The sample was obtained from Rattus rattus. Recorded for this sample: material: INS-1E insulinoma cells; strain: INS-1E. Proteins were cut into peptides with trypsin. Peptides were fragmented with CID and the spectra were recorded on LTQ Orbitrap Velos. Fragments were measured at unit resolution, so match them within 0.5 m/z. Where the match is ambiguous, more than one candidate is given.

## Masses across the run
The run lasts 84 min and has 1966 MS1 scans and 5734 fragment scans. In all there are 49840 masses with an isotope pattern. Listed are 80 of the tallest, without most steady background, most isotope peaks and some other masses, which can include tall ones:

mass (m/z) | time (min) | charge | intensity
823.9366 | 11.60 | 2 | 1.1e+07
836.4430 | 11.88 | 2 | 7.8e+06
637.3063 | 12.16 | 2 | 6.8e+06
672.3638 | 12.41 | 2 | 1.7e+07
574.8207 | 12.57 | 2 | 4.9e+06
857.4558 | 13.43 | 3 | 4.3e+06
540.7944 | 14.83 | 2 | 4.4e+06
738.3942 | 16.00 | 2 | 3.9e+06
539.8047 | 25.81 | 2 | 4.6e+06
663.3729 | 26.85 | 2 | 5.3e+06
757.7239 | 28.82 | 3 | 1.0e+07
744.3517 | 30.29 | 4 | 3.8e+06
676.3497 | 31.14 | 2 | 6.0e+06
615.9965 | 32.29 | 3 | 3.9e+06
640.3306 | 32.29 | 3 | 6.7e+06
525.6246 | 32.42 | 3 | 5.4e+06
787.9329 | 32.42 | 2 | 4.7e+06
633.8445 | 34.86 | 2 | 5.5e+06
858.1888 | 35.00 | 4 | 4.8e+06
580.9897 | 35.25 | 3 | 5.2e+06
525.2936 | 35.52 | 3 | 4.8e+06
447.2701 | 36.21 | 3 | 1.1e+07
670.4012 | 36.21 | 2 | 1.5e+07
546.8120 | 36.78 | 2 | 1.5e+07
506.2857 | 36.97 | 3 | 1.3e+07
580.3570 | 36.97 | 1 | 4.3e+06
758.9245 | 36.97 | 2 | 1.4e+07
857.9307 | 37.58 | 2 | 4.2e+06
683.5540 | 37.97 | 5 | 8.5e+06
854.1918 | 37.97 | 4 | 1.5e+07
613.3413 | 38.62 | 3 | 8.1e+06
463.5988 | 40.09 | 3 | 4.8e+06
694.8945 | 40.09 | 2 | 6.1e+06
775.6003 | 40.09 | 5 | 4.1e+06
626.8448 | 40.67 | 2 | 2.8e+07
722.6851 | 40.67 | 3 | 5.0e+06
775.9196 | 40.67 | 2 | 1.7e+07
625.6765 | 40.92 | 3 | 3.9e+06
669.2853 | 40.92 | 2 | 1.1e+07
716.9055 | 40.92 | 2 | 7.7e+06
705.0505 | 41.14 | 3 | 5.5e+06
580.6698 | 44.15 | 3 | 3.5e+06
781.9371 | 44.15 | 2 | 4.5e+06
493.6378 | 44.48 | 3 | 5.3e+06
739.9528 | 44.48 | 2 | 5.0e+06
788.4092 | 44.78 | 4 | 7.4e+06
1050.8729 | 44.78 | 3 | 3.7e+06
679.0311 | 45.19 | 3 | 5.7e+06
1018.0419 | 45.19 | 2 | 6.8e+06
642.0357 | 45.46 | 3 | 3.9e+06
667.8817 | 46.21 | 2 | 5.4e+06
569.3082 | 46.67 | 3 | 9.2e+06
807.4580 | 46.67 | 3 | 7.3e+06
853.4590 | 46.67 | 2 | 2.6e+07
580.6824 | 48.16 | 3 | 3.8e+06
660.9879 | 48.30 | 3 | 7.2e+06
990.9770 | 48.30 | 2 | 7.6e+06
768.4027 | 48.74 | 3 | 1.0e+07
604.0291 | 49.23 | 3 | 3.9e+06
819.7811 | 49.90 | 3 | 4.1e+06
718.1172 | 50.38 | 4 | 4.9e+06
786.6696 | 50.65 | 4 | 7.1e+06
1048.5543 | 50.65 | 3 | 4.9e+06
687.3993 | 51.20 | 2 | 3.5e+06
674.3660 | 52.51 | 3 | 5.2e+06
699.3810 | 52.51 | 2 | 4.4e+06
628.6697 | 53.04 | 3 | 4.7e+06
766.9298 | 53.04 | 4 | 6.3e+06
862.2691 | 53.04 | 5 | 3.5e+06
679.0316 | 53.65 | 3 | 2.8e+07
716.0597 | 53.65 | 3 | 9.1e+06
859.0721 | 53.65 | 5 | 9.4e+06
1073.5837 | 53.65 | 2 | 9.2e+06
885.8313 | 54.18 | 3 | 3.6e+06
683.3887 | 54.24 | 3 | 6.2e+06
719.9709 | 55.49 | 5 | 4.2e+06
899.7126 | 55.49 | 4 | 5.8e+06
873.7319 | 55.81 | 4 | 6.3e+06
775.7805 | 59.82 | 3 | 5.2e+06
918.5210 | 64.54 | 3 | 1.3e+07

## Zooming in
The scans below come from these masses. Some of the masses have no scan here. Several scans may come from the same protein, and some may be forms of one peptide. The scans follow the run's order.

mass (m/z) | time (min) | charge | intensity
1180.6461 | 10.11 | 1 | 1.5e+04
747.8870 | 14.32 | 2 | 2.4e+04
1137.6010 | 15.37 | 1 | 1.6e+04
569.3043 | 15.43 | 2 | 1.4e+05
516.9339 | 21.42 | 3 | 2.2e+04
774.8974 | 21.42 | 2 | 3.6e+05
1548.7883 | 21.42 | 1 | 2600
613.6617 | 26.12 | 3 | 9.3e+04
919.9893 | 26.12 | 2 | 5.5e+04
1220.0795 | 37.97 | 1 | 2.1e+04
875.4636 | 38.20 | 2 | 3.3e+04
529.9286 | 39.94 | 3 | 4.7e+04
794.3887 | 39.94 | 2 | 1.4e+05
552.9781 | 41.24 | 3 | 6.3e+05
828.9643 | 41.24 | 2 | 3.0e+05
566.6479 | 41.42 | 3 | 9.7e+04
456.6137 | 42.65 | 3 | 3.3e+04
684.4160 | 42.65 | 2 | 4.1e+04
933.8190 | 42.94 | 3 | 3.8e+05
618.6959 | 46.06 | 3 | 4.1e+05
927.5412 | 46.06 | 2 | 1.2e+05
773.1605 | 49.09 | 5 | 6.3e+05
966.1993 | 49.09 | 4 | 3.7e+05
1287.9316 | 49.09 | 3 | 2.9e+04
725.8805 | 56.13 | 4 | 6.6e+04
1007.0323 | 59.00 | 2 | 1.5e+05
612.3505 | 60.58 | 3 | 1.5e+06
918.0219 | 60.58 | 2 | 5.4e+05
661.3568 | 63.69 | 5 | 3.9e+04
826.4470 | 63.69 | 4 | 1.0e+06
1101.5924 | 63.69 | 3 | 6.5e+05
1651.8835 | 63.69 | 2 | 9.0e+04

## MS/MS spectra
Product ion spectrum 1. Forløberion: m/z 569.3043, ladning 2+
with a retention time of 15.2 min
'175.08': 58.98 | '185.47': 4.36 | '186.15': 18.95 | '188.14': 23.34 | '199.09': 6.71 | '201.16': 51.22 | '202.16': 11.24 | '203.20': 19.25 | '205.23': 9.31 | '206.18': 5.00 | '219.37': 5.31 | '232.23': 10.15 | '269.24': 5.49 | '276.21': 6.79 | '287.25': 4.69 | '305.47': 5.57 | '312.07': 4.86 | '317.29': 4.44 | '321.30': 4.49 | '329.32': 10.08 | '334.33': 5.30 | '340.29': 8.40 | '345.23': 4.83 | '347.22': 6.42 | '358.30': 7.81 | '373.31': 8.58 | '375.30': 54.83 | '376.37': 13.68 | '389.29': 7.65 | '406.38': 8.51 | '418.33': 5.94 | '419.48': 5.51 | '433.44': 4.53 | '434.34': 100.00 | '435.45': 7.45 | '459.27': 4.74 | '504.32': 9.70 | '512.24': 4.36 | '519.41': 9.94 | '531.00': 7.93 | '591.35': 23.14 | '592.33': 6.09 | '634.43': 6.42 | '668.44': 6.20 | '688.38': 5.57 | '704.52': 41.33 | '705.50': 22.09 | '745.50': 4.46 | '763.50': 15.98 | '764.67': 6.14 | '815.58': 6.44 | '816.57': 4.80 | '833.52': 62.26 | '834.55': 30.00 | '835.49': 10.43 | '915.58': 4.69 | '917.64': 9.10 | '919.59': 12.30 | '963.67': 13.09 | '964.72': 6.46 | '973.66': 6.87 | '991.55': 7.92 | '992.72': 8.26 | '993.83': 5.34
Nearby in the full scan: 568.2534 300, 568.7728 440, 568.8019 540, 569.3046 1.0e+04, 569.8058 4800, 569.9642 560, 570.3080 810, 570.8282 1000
Call: (itraq8)-ELSEAER
How sure: near certain
Source protein: Elongation factor 1-gamma (Tut1, A0A8I6ADU1, Rattus norvegicus) (or a close relative)
Assigned peaks: [(175.08, "y1"), (358.30, "y3-NH3"), (375.30, "y3"), (376.37, "y3 M+1"), (406.38, "a1"), (434.34, "b1"), (435.45, "b1 M+1"), (504.32, "y4"), (519.41, "a2"), (591.35, "y5"), (592.33, "y5 M+1"), (634.43, "b3"), (704.52, "y6"), (705.50, "y6 M+1"), (745.50, "b4-H2O"), (763.50, "b4"), (764.67, "b4 M+1"), (963.67, "b6"), (964.72, "b6 M+1")]

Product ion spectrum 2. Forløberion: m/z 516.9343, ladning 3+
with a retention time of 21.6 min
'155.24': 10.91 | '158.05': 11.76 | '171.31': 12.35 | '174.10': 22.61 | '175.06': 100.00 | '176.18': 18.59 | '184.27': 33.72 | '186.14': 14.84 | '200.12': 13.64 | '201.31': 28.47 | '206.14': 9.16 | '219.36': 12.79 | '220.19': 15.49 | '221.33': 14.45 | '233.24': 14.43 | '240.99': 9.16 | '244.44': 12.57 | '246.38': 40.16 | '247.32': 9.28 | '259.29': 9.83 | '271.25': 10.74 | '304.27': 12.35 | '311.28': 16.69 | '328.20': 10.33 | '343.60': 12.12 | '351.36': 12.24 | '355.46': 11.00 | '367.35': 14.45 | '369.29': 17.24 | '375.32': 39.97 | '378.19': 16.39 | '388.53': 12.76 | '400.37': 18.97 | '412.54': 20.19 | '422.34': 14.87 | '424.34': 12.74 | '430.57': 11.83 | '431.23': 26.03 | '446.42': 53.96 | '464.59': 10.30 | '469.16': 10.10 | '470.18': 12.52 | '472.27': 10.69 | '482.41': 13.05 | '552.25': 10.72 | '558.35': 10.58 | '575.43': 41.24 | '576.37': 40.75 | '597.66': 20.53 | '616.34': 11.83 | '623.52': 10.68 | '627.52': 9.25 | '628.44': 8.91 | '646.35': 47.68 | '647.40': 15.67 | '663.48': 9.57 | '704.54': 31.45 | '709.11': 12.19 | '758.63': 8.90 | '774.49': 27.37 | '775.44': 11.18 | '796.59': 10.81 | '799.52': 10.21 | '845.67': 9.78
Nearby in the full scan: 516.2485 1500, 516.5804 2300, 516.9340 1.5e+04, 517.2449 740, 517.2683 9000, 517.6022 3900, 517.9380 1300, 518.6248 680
Call: (itraq8)-AEAQAQAEAEAR
How sure: near certain
Source protein: LIM domain 7 (Lmo7, A0ABK0LP56, Rattus norvegicus)
Assigned peaks: [(175.06, "y1"), (246.38, "y2"), (375.32, "y3"), (446.42, "y4"), (558.35, "y5-NH3 or b3-H2O"), (575.43, "y5"), (646.35, "y6"), (647.40, "y6 M+1"), (704.54, "b4"), (774.49, "y7")]

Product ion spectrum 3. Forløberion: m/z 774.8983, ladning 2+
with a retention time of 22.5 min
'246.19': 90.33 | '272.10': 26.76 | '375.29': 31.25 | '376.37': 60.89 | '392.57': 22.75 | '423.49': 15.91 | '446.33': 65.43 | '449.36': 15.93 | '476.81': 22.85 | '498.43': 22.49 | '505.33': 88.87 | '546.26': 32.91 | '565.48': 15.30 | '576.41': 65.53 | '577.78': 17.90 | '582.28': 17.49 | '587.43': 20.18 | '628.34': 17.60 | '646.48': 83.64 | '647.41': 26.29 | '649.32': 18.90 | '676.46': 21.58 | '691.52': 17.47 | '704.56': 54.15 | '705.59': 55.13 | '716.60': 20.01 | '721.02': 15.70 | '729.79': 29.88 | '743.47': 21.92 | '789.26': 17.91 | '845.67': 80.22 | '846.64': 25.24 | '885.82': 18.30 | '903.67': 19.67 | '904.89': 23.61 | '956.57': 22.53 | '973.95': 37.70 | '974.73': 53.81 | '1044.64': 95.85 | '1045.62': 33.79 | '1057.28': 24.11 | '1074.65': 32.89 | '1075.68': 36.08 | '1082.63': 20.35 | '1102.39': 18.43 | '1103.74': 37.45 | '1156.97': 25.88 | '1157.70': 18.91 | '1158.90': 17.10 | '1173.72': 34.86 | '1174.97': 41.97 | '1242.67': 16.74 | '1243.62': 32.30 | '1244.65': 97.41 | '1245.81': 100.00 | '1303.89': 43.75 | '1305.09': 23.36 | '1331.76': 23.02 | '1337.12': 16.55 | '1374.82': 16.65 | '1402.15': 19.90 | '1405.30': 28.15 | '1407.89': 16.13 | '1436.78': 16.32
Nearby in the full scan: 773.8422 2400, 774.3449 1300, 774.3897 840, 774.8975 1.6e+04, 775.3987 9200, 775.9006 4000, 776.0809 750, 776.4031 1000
The same neutral mass as scan 2, at another charge. The peaks in common include scan 2's b4, y2, y3, y4 and y6.
Call: (itraq8)-AEAQAQAEAEAR
How sure: near certain
Source protein: LIM domain 7 (Lmo7, A0ABK0LP56, Rattus norvegicus)
Assigned peaks: [(246.19, "y2"), (375.29, "y3"), (376.37, "b1"), (423.49, "y8++"), (446.33, "y4"), (505.33, "b2"), (576.41, "b3"), (587.43, "y11++"), (646.48, "y6"), (647.41, "y6 M+1"), (676.46, "a4"), (704.56, "b4"), (845.67, "y8"), (846.64, "y8 M+1"), (903.67, "b6"), (956.57, "b7-H2O or y9-NH3"), (974.73, "b7"), (1044.64, "y10"), (1045.62, "y10 M+1"), (1103.74, "b8"), (1157.70, "b9-NH3"), (1158.90, "b9-NH3 M+1"), (1173.72, "y11"), (1174.97, "b9"), (1303.89, "b10"), (1305.09, "b10 M+1"), (1374.82, "b11")]

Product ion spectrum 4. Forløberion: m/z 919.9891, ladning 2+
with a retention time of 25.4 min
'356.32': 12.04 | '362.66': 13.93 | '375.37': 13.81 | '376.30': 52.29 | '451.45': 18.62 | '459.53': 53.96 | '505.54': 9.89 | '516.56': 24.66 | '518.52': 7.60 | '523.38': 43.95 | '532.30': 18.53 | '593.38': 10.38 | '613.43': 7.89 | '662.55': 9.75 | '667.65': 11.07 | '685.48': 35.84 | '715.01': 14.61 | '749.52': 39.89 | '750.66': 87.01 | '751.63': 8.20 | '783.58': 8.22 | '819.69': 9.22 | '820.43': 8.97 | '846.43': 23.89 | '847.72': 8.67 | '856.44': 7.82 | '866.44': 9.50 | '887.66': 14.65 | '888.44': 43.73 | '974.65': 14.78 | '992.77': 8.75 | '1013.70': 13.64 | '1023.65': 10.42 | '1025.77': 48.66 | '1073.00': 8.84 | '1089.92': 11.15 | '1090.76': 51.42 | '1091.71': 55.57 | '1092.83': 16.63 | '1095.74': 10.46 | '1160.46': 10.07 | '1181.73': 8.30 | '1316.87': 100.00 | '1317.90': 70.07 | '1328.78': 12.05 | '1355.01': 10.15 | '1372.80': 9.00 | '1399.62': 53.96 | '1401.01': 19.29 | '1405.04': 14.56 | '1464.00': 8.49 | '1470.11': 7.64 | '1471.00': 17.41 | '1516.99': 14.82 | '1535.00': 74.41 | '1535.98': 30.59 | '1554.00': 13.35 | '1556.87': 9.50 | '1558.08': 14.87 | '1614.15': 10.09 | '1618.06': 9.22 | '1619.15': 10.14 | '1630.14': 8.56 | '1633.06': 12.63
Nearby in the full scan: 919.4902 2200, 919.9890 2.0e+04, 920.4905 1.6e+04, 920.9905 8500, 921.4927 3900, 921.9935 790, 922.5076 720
Call: (itraq8)-AM(ox)PEPQDGELK(itraq8)
How sure: near certain
Source protein: Vesicle amine transport 1-like (Vat1l, M0R3N4, Rattus norvegicus)
Assigned peaks: [(376.30, "b1"), (451.45, "y1"), (505.54, "b2-H2O"), (523.38, "b2"), (749.52, "b4"), (750.66, "y4"), (751.63, "y4 M+1"), (846.43, "b5"), (974.65, "b6"), (1090.76, "y7"), (1316.87, "y9"), (1317.90, "y9 M+1"), (1464.00, "y10")]

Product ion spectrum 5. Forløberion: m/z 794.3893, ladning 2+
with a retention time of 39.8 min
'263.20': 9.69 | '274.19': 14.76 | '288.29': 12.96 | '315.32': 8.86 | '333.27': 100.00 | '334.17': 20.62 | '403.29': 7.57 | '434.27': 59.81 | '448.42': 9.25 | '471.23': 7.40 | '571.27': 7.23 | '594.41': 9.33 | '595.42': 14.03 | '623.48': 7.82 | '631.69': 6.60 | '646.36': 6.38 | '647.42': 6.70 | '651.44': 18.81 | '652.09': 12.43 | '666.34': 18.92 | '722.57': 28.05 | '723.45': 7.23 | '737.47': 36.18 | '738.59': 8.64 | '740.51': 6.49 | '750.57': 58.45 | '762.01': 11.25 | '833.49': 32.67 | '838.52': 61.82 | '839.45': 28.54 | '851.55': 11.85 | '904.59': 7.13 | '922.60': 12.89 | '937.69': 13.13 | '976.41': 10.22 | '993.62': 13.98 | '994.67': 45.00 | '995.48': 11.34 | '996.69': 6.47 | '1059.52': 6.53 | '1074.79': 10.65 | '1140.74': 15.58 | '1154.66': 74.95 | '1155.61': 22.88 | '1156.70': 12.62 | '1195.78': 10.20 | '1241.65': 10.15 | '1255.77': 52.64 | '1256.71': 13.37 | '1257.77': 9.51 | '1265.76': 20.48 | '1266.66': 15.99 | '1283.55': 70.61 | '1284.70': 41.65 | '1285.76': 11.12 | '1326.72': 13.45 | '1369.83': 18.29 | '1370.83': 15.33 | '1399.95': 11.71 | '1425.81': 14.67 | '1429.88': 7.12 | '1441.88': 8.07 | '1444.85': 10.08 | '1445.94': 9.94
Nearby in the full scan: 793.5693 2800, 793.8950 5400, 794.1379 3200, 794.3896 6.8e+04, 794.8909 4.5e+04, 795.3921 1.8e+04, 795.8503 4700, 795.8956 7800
Call: (itraq8)-EC(cam)GVTAAFDASR
How sure: near certain
Source protein: Numb-like protein (Numbl, A1L1I3, Rattus norvegicus)
Assigned peaks: [(315.32, "y3-H2O"), (333.27, "y3"), (434.27, "b1"), (448.42, "y4"), (594.41, "b2"), (595.42, "y5"), (623.48, "a3"), (651.44, "b3"), (666.34, "y6"), (722.57, "a4"), (737.47, "y7"), (738.59, "y7 M+1"), (750.57, "b4"), (833.49, "b5-H2O"), (838.52, "y8"), (839.45, "y8 M+1"), (851.55, "b5"), (904.59, "b6-H2O"), (922.60, "b6"), (937.69, "y9"), (993.62, "b7"), (994.67, "y10"), (995.48, "y10 M+1"), (1140.74, "b8"), (1154.66, "y11"), (1155.61, "y11 M+1"), (1255.77, "b9"), (1256.71, "b9 M+1"), (1326.72, "b10")]

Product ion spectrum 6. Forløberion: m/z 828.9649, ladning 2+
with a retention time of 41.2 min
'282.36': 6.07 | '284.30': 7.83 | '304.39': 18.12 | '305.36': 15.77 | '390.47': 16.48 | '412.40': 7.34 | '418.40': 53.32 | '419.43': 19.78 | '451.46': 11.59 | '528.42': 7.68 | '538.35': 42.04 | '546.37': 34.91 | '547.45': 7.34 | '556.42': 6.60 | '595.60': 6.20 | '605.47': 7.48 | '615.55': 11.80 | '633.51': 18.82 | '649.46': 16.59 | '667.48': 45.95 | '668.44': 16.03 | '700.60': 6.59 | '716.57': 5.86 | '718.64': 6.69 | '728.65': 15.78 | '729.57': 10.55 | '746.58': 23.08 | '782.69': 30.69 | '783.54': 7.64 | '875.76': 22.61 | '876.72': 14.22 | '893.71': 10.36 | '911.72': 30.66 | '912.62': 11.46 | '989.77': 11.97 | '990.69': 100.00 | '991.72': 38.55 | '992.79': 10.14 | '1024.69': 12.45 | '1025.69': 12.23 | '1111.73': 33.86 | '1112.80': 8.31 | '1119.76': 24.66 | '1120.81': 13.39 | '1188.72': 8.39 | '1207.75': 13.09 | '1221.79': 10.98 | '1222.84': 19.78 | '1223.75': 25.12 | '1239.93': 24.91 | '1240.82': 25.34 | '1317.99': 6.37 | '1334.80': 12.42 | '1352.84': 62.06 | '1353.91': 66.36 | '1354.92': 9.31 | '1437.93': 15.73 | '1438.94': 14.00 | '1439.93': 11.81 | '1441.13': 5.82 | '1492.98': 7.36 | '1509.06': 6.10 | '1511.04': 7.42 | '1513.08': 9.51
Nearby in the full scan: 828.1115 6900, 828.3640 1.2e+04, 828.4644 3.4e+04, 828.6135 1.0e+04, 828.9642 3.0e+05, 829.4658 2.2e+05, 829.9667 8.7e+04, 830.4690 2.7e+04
Call: (itraq8)-IQSLEDESK(itraq8)
How sure: near certain
Source protein: Melanoma inhibitory activity protein 2 (Mia2, A0A8I5ZSK4, Rattus norvegicus)
Assigned peaks: [(390.47, "a1"), (418.40, "b1"), (419.43, "b1 M+1"), (451.46, "y1"), (528.42, "b2-H2O"), (538.35, "y2"), (546.37, "b2"), (547.45, "b2 M+1"), (556.42, "y7++"), (605.47, "a3"), (615.55, "b3-H2O"), (633.51, "b3"), (649.46, "y3-H2O"), (667.48, "y3"), (668.44, "y3 M+1"), (718.64, "a4"), (728.65, "b4-H2O"), (746.58, "b4"), (782.69, "y4"), (783.54, "y4 M+1"), (875.76, "b5"), (876.72, "b5 M+1"), (911.72, "y5"), (912.62, "y5 M+1"), (990.69, "b6"), (991.72, "b6 M+1"), (1024.69, "y6"), (1111.73, "y7"), (1112.80, "y7 M+1"), (1119.76, "b7"), (1120.81, "b7 M+1"), (1188.72, "b8-H2O"), (1221.79, "y8-H2O"), (1222.84, "y8-NH3"), (1239.93, "y8")]

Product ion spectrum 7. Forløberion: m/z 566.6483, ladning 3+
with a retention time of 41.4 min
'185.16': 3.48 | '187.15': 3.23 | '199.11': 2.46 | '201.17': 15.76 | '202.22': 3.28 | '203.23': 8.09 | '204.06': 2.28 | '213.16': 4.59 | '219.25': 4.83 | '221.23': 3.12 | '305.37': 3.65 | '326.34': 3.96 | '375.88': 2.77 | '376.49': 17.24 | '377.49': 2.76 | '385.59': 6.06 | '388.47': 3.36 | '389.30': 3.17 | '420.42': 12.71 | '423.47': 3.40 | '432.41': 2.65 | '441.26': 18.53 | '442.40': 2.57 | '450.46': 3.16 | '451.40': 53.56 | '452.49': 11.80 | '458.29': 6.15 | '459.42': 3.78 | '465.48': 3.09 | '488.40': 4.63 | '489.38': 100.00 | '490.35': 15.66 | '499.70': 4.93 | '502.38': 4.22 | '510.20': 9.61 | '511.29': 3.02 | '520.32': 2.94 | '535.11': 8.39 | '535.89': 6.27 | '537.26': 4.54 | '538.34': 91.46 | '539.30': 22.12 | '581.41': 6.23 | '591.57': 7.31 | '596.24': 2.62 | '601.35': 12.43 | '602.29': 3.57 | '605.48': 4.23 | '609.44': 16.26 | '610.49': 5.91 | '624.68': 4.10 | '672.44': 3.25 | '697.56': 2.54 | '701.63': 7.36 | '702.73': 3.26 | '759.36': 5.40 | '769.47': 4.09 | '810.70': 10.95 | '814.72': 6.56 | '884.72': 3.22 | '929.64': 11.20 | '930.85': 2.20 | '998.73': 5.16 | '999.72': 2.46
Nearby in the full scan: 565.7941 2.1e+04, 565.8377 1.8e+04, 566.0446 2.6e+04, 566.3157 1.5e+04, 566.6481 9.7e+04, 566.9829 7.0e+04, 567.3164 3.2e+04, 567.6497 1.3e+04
Call: (itraq8)-AIPDLDC(cam)ASK(itraq8)
How sure: near certain
Source protein: SRC kinase signaling inhibitor 1 (Srcin1, Q9QXY2, Rattus norvegicus)
Assigned peaks: [(376.49, "b1"), (377.49, "b1 M+1"), (451.40, "y1"), (452.49, "y1 M+1"), (489.38, "b2"), (490.35, "b2 M+1"), (538.34, "y2"), (539.30, "y2 M+1"), (605.48, "y8++"), (609.44, "y3"), (610.49, "y3 M+1"), (701.63, "b4"), (702.73, "b4 M+1"), (769.47, "y4"), (814.72, "b5"), (929.64, "b6")]

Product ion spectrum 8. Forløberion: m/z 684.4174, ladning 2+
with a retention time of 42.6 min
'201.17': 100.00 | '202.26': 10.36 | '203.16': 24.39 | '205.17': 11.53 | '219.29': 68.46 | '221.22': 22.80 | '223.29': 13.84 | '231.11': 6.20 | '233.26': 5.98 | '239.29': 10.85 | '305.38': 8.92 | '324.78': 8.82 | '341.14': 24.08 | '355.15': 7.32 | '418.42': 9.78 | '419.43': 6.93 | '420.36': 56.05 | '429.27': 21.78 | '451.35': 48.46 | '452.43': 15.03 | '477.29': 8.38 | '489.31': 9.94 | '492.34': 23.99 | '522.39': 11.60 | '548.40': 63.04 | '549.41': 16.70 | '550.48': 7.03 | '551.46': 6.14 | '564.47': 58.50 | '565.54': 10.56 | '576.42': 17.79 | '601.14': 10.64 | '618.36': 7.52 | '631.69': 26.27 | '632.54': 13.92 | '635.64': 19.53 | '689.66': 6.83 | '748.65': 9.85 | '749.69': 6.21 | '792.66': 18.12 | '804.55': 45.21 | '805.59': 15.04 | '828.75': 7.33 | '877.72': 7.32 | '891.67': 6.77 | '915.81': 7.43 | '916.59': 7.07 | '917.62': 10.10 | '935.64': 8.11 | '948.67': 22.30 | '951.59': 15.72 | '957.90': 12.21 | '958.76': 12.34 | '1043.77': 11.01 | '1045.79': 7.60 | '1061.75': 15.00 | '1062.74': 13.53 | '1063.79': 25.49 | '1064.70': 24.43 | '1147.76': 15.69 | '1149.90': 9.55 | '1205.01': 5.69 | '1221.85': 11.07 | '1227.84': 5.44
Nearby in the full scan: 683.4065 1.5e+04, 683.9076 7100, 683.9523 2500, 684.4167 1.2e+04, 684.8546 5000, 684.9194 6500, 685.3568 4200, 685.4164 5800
Call: (itraq8)-DGVLDLK(itraq8)
How sure: near certain
Source protein: Transcription factor E2F5 (E2f5, Q62814, Rattus norvegicus)
Assigned peaks: [(420.36, "b1"), (451.35, "y1"), (452.43, "y1 M+1"), (477.29, "b2"), (548.40, "a3"), (564.47, "y2"), (565.54, "y2 M+1"), (576.42, "b3"), (689.66, "b4"), (792.66, "y4"), (804.55, "b5"), (805.59, "b5 M+1"), (891.67, "y5"), (917.62, "b6"), (948.67, "y6")]

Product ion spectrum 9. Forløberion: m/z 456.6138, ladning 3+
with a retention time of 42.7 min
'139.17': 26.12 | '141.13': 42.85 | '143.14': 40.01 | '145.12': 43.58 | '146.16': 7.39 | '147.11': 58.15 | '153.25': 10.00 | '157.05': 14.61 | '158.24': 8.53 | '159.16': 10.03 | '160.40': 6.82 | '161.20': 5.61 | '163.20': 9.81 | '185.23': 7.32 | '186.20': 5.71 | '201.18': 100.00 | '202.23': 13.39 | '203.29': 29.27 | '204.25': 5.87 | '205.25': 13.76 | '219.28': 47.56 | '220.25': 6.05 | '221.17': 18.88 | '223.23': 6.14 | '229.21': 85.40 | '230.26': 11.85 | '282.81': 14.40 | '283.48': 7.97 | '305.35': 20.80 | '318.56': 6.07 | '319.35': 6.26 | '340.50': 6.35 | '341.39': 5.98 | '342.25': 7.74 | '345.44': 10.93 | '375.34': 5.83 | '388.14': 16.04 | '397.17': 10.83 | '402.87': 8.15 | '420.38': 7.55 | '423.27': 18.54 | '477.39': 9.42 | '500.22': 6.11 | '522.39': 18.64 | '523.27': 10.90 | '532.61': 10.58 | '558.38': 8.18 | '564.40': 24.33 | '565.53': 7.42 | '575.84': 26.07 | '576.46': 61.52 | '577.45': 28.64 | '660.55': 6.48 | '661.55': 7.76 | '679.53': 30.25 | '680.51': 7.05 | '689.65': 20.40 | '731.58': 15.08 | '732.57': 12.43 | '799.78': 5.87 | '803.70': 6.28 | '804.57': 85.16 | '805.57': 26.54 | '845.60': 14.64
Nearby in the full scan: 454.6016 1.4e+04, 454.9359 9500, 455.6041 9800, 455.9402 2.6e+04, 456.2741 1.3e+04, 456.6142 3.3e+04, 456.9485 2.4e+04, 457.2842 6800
The same neutral mass as scan 8, in a different charge state and at about the same time. Recurring here: scan 8's b1, b2, b3, b4, b5 and y2.
Call: (itraq8)-DGVLDLK(itraq8)
How sure: very likely
Source protein: Transcription factor E2F5 (E2f5, Q62814, Rattus norvegicus)
Assigned peaks: [(282.81, "y2++"), (340.50, "y3++"), (345.44, "b4++"), (397.17, "y4++"), (402.87, "b5++"), (420.38, "b1"), (477.39, "b2"), (558.38, "b3-H2O"), (564.40, "y2"), (565.53, "y2 M+1"), (576.46, "b3"), (577.45, "b3 M+1"), (679.53, "y3"), (680.51, "y3 M+1"), (689.65, "b4"), (804.57, "b5"), (805.57, "b5 M+1")]

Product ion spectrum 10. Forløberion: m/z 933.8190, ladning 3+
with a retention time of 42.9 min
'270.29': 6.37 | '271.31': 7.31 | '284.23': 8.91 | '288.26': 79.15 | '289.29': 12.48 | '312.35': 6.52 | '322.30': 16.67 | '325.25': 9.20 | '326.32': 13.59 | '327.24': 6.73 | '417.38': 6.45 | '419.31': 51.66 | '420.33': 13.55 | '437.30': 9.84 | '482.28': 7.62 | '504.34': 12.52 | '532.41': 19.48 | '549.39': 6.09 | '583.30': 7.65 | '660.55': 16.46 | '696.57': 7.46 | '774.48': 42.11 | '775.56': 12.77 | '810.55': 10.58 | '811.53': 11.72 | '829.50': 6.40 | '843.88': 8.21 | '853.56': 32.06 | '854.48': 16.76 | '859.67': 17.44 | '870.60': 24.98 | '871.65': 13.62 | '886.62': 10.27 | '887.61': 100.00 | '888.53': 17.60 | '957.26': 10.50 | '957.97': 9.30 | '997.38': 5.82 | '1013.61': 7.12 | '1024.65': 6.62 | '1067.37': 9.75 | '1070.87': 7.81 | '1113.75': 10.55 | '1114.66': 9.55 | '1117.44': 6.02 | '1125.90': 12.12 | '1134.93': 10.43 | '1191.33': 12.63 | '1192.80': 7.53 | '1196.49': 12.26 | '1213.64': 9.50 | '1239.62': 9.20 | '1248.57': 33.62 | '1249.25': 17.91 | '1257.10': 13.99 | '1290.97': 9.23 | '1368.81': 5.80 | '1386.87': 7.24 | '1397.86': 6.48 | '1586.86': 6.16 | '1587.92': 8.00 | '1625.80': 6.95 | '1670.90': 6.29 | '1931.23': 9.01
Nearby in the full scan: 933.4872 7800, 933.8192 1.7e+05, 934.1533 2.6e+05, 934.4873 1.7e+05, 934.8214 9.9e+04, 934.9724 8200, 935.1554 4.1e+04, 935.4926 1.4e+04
Call: (itraq8)-NIQNIPEGSEAEETIPAREEIR
How sure: near certain
Source protein: Nesprin-2 (Syne2, A0A8I5ZNW6, Rattus norvegicus)
Assigned peaks: [(270.29, "y2-H2O"), (271.31, "y2-NH3"), (288.26, "y2"), (417.38, "y3"), (419.31, "b1"), (420.33, "b1 M+1"), (504.34, "a2"), (532.41, "b2"), (660.55, "b3"), (774.48, "b4"), (775.56, "b4 M+1"), (843.88, "y15++"), (853.56, "y7-NH3"), (854.48, "y7-NH3 M+1"), (859.67, "a5"), (870.60, "y7 or b5-NH3"), (887.61, "b5"), (888.53, "b5 M+1"), (957.26, "y17++"), (1013.61, "y18++"), (1070.87, "y19++"), (1113.75, "b7"), (1134.93, "y20++"), (1191.33, "y21++"), (1213.64, "y10"), (1257.10, "b20++"), (1368.81, "b10-H2O"), (1386.87, "b10"), (1586.86, "b12")]

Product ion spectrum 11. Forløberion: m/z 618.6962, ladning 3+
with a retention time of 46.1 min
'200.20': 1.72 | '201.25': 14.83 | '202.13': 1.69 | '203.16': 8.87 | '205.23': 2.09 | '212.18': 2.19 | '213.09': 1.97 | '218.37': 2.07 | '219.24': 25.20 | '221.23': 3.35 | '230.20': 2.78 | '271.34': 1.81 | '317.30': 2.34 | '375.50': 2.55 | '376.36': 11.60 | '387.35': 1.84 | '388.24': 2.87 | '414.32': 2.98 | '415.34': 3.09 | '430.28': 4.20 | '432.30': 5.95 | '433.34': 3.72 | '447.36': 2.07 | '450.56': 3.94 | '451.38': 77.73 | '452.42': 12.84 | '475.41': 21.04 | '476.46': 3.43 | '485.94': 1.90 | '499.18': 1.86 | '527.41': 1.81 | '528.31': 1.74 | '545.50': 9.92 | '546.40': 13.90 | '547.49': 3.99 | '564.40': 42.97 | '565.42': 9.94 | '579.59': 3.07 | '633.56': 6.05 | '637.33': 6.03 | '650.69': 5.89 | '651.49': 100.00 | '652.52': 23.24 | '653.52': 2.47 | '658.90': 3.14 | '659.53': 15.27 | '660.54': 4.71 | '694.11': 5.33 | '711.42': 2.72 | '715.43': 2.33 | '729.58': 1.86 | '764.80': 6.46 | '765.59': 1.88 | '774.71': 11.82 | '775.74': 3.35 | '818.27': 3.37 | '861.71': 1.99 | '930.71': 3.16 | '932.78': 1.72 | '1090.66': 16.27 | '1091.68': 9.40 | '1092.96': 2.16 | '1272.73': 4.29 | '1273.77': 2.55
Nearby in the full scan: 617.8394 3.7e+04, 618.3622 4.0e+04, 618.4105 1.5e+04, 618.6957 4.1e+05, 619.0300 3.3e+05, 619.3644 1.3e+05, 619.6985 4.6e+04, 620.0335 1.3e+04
Call: (itraq8)-AVALDSDNISLK(itraq8)
How sure: near certain
Source protein: Neuron navigator 1 (Nav1, D4A5I4, Rattus norvegicus)
Assigned peaks: [(376.36, "b1"), (447.36, "a2"), (451.38, "y1"), (452.42, "y1 M+1"), (475.41, "b2"), (476.46, "b2 M+1"), (546.40, "b3"), (564.40, "y2"), (565.42, "y2 M+1"), (633.56, "y3-H2O"), (651.49, "y3"), (652.52, "y3 M+1"), (659.53, "b4"), (660.54, "b4 M+1"), (774.71, "b5"), (775.74, "b5 M+1"), (1090.66, "b8"), (1091.68, "b8 M+1"), (1272.73, "b10-H2O")]

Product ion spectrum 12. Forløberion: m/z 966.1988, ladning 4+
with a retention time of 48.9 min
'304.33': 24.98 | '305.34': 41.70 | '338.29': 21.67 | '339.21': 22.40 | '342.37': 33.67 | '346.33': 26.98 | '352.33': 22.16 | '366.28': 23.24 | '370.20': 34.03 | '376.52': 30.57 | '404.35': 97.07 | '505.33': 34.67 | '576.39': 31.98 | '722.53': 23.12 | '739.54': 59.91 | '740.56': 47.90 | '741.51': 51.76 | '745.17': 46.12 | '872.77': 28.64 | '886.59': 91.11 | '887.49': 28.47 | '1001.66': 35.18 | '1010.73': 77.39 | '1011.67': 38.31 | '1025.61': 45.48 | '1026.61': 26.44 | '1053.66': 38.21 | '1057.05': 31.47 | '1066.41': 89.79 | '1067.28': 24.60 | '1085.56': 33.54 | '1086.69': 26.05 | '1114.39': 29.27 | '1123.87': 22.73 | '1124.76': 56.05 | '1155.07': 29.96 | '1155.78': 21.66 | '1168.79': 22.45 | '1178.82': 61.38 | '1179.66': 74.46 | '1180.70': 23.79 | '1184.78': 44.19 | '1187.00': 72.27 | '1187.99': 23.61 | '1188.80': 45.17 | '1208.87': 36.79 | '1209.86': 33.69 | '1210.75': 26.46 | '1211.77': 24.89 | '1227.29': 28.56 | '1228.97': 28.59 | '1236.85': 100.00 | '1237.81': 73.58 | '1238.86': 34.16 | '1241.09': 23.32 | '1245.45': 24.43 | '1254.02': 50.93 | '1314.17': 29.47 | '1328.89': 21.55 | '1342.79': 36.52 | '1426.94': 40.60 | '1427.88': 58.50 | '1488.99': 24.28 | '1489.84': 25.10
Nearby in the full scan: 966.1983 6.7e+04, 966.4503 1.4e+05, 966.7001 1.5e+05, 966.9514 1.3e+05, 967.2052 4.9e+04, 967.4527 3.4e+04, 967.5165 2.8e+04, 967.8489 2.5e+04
Call: (itraq8)-VTSFRDLIHDQDEEEEEEEGQRFYAGGSER
How sure: near certain
Source protein: NSFL1 cofactor p47 (Nsfl1c, O35987, Rattus norvegicus)
Assigned peaks: [(304.33, "y2"), (376.52, "a1"), (404.35, "b1"), (505.33, "y5"), (576.39, "y6"), (722.53, "y7-NH3 or b4-NH3"), (739.54, "b4 or y7"), (745.17, "b10++"), (872.77, "y15++"), (886.59, "y8"), (887.49, "y8 M+1"), (1001.66, "y17++"), (1010.73, "b6"), (1011.67, "b6 M+1"), (1066.41, "y18++"), (1123.87, "y19++ or b7"), (1124.76, "b16++"), (1236.85, "b8"), (1237.81, "b8 M+1"), (1245.45, "y21++ or b18-NH3++"), (1254.02, "b18++"), (1426.94, "y24++"), (1488.99, "b22++ or b10")]

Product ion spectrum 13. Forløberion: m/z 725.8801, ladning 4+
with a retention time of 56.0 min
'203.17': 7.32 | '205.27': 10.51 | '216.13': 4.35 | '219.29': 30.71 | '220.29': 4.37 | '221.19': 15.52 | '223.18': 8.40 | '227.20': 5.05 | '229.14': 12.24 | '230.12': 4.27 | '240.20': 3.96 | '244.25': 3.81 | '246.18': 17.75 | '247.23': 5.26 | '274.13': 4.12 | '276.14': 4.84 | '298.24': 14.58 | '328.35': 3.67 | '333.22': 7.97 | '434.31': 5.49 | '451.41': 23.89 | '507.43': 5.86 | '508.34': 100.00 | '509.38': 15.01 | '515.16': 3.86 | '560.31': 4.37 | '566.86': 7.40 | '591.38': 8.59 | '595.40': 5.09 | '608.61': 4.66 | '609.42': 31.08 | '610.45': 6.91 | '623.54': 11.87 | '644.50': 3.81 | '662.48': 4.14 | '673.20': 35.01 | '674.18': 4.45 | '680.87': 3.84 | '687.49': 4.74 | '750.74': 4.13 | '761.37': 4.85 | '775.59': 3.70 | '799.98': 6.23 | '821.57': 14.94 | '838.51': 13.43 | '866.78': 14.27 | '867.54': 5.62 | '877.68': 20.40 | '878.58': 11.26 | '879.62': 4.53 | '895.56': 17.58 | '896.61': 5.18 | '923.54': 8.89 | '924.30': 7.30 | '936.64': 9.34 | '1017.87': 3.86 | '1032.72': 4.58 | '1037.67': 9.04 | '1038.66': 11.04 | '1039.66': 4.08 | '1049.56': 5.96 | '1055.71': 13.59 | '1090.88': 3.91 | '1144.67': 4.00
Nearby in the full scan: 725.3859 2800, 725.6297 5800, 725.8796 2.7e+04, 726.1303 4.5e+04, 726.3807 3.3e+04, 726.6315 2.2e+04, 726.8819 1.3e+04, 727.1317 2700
Call: (itraq8)-RISAEGVDIVLDC(cam)LC(cam)GDNTGK(itraq8)
How sure: near certain
Source protein: Vesicle amine transport 1-like (Vat1l, M0R3N4, Rattus norvegicus)
Assigned peaks: [(434.31, "y1-NH3"), (451.41, "y1"), (508.34, "y2"), (566.86, "b8++"), (591.38, "y3-H2O"), (609.42, "y3"), (610.45, "y3 M+1"), (623.54, "b9++"), (644.50, "b3-NH3"), (673.20, "b10++"), (821.57, "y5-NH3"), (838.51, "y5"), (866.78, "b13++"), (895.56, "y6"), (896.61, "y6 M+1"), (923.54, "b14++"), (1055.71, "y7")]

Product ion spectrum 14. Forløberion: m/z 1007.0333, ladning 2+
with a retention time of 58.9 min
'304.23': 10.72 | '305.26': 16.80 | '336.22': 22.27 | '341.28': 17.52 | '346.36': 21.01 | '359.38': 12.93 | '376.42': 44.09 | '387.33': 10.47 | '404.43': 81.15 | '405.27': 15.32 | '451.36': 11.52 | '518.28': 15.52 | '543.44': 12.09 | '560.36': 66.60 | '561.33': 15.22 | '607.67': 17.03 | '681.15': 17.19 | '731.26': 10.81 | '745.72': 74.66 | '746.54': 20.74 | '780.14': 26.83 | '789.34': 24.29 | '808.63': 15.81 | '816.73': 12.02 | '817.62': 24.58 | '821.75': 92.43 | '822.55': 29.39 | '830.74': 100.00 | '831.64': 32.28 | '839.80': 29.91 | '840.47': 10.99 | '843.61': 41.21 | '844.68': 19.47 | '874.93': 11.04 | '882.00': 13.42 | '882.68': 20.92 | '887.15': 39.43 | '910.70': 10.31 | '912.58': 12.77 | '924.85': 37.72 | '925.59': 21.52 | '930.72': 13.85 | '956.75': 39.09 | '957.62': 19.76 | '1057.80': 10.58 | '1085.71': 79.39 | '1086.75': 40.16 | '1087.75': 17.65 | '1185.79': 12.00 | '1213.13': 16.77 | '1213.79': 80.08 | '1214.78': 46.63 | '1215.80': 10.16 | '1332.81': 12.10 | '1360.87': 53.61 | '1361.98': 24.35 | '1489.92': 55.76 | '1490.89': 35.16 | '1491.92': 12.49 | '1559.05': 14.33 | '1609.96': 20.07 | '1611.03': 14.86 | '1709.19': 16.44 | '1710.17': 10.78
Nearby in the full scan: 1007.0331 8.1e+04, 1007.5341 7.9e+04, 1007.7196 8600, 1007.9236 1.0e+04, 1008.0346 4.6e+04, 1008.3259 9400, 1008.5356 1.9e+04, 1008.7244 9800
Call: (itraq8)-VRPGELEQFESTIGF
How sure: near certain
Source protein: Erythrocyte membrane protein band 4.1-like 2 (Epb41l2, A0A0G2K162, Rattus norvegicus)
Assigned peaks: [(336.22, "y3"), (376.42, "a1"), (404.43, "b1"), (405.27, "b1 M+1"), (543.44, "b2-NH3"), (560.36, "b2"), (561.33, "b2 M+1"), (607.67, "b8++"), (681.15, "b9++"), (745.72, "b10++"), (843.61, "b5"), (844.68, "b5 M+1"), (924.85, "b14++"), (956.75, "b6"), (957.62, "b6 M+1"), (1085.71, "b7"), (1086.75, "b7 M+1"), (1185.79, "a8"), (1213.79, "b8"), (1214.78, "b8 M+1"), (1360.87, "b9"), (1361.98, "b9 M+1"), (1489.92, "b10"), (1490.89, "b10 M+1"), (1609.96, "y14"), (1611.03, "y14 M+1")]

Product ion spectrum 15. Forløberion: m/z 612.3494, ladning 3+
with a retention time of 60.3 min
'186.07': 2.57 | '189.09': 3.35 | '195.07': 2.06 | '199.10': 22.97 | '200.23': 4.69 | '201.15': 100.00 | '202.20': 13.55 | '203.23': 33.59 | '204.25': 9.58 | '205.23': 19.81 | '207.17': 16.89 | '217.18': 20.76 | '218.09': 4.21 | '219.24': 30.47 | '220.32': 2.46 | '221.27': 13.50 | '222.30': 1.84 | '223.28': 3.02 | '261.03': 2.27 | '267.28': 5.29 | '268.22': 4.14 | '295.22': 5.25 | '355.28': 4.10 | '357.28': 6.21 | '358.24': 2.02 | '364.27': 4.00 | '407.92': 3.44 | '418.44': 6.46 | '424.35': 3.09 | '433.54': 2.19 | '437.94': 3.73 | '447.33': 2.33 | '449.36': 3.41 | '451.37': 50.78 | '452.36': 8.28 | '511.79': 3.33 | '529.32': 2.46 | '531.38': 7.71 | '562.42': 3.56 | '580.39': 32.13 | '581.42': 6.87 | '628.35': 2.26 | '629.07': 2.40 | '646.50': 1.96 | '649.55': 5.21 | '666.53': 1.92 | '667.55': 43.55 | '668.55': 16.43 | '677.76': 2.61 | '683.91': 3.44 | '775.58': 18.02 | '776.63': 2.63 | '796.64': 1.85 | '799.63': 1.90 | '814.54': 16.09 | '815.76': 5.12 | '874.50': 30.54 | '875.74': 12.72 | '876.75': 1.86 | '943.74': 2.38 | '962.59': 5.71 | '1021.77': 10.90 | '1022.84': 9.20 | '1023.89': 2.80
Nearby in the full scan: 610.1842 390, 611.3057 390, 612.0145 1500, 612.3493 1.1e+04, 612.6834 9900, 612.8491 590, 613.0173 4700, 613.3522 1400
Call: (itraq8)-LLDEVFFSEK(itraq8)
How sure: near certain
Source protein: Proteasome subunit alpha type-4 (Psma4, P21670, Rattus norvegicus)
Assigned peaks: [(418.44, "b1"), (437.94, "b5++"), (451.37, "y1"), (452.36, "y1 M+1"), (531.38, "b2"), (562.42, "y2-H2O"), (580.39, "y2"), (581.42, "y2 M+1"), (646.50, "b3"), (649.55, "y3-H2O"), (667.55, "y3"), (668.55, "y3 M+1"), (775.58, "b4"), (776.63, "b4 M+1"), (814.54, "y4"), (874.50, "b5"), (1021.77, "b6")]

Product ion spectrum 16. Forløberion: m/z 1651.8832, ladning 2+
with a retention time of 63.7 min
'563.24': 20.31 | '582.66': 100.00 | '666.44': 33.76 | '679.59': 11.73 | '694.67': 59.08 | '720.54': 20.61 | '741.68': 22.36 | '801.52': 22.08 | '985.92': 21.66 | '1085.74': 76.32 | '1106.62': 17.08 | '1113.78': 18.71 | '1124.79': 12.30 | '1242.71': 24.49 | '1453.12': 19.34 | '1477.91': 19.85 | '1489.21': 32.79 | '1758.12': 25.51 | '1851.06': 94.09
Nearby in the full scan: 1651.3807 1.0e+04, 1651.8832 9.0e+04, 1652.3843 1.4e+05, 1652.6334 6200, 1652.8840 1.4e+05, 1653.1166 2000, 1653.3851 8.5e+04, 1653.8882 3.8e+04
Call: (itraq8)-YLLQYQEPIPC(cam)EQLVTALC(cam)DIK(itraq8)
How sure: very likely
Source protein: Proteasome subunit alpha type-4 (Psma4, P21670, Rattus norvegicus)
Assigned peaks: [(666.44, "a3"), (679.59, "y3"), (694.67, "b3"), (985.92, "b5"), (1085.74, "a6"), (1106.62, "y7-H2O"), (1113.78, "b6"), (1124.79, "y7"), (1242.71, "b7"), (1453.12, "b9"), (1851.06, "y13")]

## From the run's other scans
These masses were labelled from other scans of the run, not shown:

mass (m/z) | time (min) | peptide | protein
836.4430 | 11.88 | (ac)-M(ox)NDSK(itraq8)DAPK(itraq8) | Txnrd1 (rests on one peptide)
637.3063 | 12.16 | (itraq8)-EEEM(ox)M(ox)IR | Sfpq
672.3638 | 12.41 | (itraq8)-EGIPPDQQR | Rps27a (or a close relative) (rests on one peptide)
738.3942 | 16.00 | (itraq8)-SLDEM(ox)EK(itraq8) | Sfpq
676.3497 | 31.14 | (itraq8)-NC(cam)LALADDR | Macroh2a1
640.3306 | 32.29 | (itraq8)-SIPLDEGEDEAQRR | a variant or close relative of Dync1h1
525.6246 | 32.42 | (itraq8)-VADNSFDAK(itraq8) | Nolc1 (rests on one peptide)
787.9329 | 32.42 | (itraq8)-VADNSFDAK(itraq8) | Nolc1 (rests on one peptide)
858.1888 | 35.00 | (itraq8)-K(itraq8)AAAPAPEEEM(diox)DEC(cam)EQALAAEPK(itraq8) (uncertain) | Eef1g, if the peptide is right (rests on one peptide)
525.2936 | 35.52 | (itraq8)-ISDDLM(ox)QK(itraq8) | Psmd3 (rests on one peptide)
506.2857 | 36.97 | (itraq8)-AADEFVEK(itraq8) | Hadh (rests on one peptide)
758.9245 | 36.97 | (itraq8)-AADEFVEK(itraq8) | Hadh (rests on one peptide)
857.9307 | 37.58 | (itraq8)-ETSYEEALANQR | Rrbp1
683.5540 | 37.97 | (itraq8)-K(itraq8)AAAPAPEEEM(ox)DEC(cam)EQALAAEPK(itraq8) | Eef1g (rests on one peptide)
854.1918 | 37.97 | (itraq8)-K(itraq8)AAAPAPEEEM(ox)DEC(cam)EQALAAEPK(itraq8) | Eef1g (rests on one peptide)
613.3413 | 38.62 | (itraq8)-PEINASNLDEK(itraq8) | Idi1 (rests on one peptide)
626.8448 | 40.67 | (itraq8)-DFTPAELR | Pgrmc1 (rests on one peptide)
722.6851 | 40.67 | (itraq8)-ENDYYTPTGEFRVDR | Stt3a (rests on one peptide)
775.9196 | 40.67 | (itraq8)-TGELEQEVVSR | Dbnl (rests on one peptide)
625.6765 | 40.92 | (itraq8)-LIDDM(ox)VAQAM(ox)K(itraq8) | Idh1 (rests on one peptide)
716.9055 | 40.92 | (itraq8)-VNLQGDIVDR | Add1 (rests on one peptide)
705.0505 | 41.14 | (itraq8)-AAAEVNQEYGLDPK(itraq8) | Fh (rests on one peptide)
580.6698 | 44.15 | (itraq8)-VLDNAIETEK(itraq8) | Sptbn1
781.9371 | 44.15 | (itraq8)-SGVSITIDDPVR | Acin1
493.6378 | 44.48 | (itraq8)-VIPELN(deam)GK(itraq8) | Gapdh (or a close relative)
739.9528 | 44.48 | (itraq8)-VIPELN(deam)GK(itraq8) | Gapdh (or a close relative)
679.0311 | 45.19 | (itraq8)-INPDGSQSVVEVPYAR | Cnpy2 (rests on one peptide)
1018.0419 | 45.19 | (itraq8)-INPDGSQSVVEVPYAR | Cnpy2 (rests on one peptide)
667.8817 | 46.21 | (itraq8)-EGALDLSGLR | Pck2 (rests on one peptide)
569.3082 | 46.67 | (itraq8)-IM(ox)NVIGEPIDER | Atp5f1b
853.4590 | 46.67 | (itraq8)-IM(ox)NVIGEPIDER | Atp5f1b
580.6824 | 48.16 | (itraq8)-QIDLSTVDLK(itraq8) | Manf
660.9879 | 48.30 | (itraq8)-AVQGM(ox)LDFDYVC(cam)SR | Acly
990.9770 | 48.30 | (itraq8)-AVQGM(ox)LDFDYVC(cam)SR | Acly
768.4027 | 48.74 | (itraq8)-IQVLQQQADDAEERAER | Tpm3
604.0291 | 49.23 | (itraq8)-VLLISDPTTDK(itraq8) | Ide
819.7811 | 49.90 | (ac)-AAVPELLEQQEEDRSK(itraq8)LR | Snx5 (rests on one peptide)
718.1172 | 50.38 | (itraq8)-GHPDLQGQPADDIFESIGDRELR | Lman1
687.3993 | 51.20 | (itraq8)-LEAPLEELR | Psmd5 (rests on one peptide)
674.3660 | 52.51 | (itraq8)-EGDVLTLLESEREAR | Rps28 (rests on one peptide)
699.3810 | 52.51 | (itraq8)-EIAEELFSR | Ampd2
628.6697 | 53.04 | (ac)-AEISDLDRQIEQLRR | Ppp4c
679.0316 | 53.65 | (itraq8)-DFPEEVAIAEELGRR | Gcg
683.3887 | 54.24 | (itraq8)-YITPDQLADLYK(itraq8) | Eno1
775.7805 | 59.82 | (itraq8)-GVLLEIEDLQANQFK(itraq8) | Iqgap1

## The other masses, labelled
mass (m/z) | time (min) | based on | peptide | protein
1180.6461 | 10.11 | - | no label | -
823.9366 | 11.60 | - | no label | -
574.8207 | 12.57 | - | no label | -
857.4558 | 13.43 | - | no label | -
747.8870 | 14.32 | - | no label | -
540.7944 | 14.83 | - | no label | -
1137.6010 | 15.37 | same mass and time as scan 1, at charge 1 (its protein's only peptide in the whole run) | (itraq8)-ELSEAER | Tut1 (or a close relative) (rests on one peptide)
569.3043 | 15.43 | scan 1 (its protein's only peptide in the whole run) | (itraq8)-ELSEAER | Tut1 (or a close relative) (rests on one peptide)
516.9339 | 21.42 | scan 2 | (itraq8)-AEAQAQAEAEAR | Lmo7
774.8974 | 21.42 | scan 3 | (itraq8)-AEAQAQAEAEAR | Lmo7
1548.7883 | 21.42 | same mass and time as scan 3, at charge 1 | (itraq8)-AEAQAQAEAEAR | Lmo7
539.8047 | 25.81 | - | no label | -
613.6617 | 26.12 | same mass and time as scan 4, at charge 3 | (itraq8)-AM(ox)PEPQDGELK(itraq8) | Vat1l
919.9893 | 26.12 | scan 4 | (itraq8)-AM(ox)PEPQDGELK(itraq8) | Vat1l
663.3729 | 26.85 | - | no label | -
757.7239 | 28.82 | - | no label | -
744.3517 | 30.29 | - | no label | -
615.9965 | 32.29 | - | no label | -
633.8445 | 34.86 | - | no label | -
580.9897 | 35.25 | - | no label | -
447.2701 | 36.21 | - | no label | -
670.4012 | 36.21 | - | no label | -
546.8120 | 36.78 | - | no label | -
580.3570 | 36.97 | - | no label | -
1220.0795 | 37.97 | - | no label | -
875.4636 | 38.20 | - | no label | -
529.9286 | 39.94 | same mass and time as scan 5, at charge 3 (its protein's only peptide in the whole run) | (itraq8)-EC(cam)GVTAAFDASR | Numbl (rests on one peptide)
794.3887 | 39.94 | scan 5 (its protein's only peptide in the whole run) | (itraq8)-EC(cam)GVTAAFDASR | Numbl (rests on one peptide)
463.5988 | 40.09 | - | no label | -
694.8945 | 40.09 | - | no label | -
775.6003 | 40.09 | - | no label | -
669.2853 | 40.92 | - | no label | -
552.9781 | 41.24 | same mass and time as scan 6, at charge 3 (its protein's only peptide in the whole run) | (itraq8)-IQSLEDESK(itraq8) | Mia2 (rests on one peptide)
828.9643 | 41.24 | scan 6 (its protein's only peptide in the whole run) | (itraq8)-IQSLEDESK(itraq8) | Mia2 (rests on one peptide)
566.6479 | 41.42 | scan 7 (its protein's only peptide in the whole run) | (itraq8)-AIPDLDC(cam)ASK(itraq8) | Srcin1 (rests on one peptide)
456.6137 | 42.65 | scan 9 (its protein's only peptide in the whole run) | (itraq8)-DGVLDLK(itraq8) | E2f5 (rests on one peptide)
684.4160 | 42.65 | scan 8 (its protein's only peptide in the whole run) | (itraq8)-DGVLDLK(itraq8) | E2f5 (rests on one peptide)
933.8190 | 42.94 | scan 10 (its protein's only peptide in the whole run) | (itraq8)-NIQNIPEGSEAEETIPAREEIR | Syne2 (rests on one peptide)
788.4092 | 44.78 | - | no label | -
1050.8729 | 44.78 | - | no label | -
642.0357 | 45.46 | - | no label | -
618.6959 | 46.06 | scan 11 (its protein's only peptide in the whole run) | (itraq8)-AVALDSDNISLK(itraq8) | Nav1 (rests on one peptide)
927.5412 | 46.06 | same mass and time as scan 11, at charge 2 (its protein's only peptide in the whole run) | (itraq8)-AVALDSDNISLK(itraq8) | Nav1 (rests on one peptide)
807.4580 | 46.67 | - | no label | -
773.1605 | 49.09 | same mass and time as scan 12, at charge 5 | (itraq8)-VTSFRDLIHDQDEEEEEEEGQRFYAGGSER | Nsfl1c
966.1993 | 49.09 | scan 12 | (itraq8)-VTSFRDLIHDQDEEEEEEEGQRFYAGGSER | Nsfl1c
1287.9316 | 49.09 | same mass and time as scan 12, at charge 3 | (itraq8)-VTSFRDLIHDQDEEEEEEEGQRFYAGGSER | Nsfl1c
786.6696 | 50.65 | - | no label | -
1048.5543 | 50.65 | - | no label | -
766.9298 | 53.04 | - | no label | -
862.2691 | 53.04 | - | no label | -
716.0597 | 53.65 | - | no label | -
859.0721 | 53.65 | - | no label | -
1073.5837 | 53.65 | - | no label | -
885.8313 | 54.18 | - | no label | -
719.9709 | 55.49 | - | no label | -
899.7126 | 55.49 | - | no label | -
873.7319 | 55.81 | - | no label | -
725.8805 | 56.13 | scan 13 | (itraq8)-RISAEGVDIVLDC(cam)LC(cam)GDNTGK(itraq8) | Vat1l
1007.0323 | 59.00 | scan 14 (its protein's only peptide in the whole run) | (itraq8)-VRPGELEQFESTIGF | Epb41l2 (rests on one peptide)
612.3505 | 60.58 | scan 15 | (itraq8)-LLDEVFFSEK(itraq8) | Psma4
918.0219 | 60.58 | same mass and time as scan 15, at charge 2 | (itraq8)-LLDEVFFSEK(itraq8) | Psma4
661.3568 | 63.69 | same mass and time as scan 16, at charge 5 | (itraq8)-YLLQYQEPIPC(cam)EQLVTALC(cam)DIK(itraq8) | Psma4
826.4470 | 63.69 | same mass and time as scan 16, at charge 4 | (itraq8)-YLLQYQEPIPC(cam)EQLVTALC(cam)DIK(itraq8) | Psma4
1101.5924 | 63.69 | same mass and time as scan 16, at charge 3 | (itraq8)-YLLQYQEPIPC(cam)EQLVTALC(cam)DIK(itraq8) | Psma4
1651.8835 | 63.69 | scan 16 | (itraq8)-YLLQYQEPIPC(cam)EQLVTALC(cam)DIK(itraq8) | Psma4
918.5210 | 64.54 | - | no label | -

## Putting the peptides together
- Scans 4 and 13: 2 peptides of Vesicle amine transport 1-like (Vat1l, M0R3N4, Rattus norvegicus). These scans cover residues 60-70 and 239-259 of its 417 residues.
- Scans 15 and 16: 2 peptides of Proteasome subunit alpha type-4 (Psma4, P21670, Rattus norvegicus). These scans cover residues 55-64 and 97-118 of its 261 residues.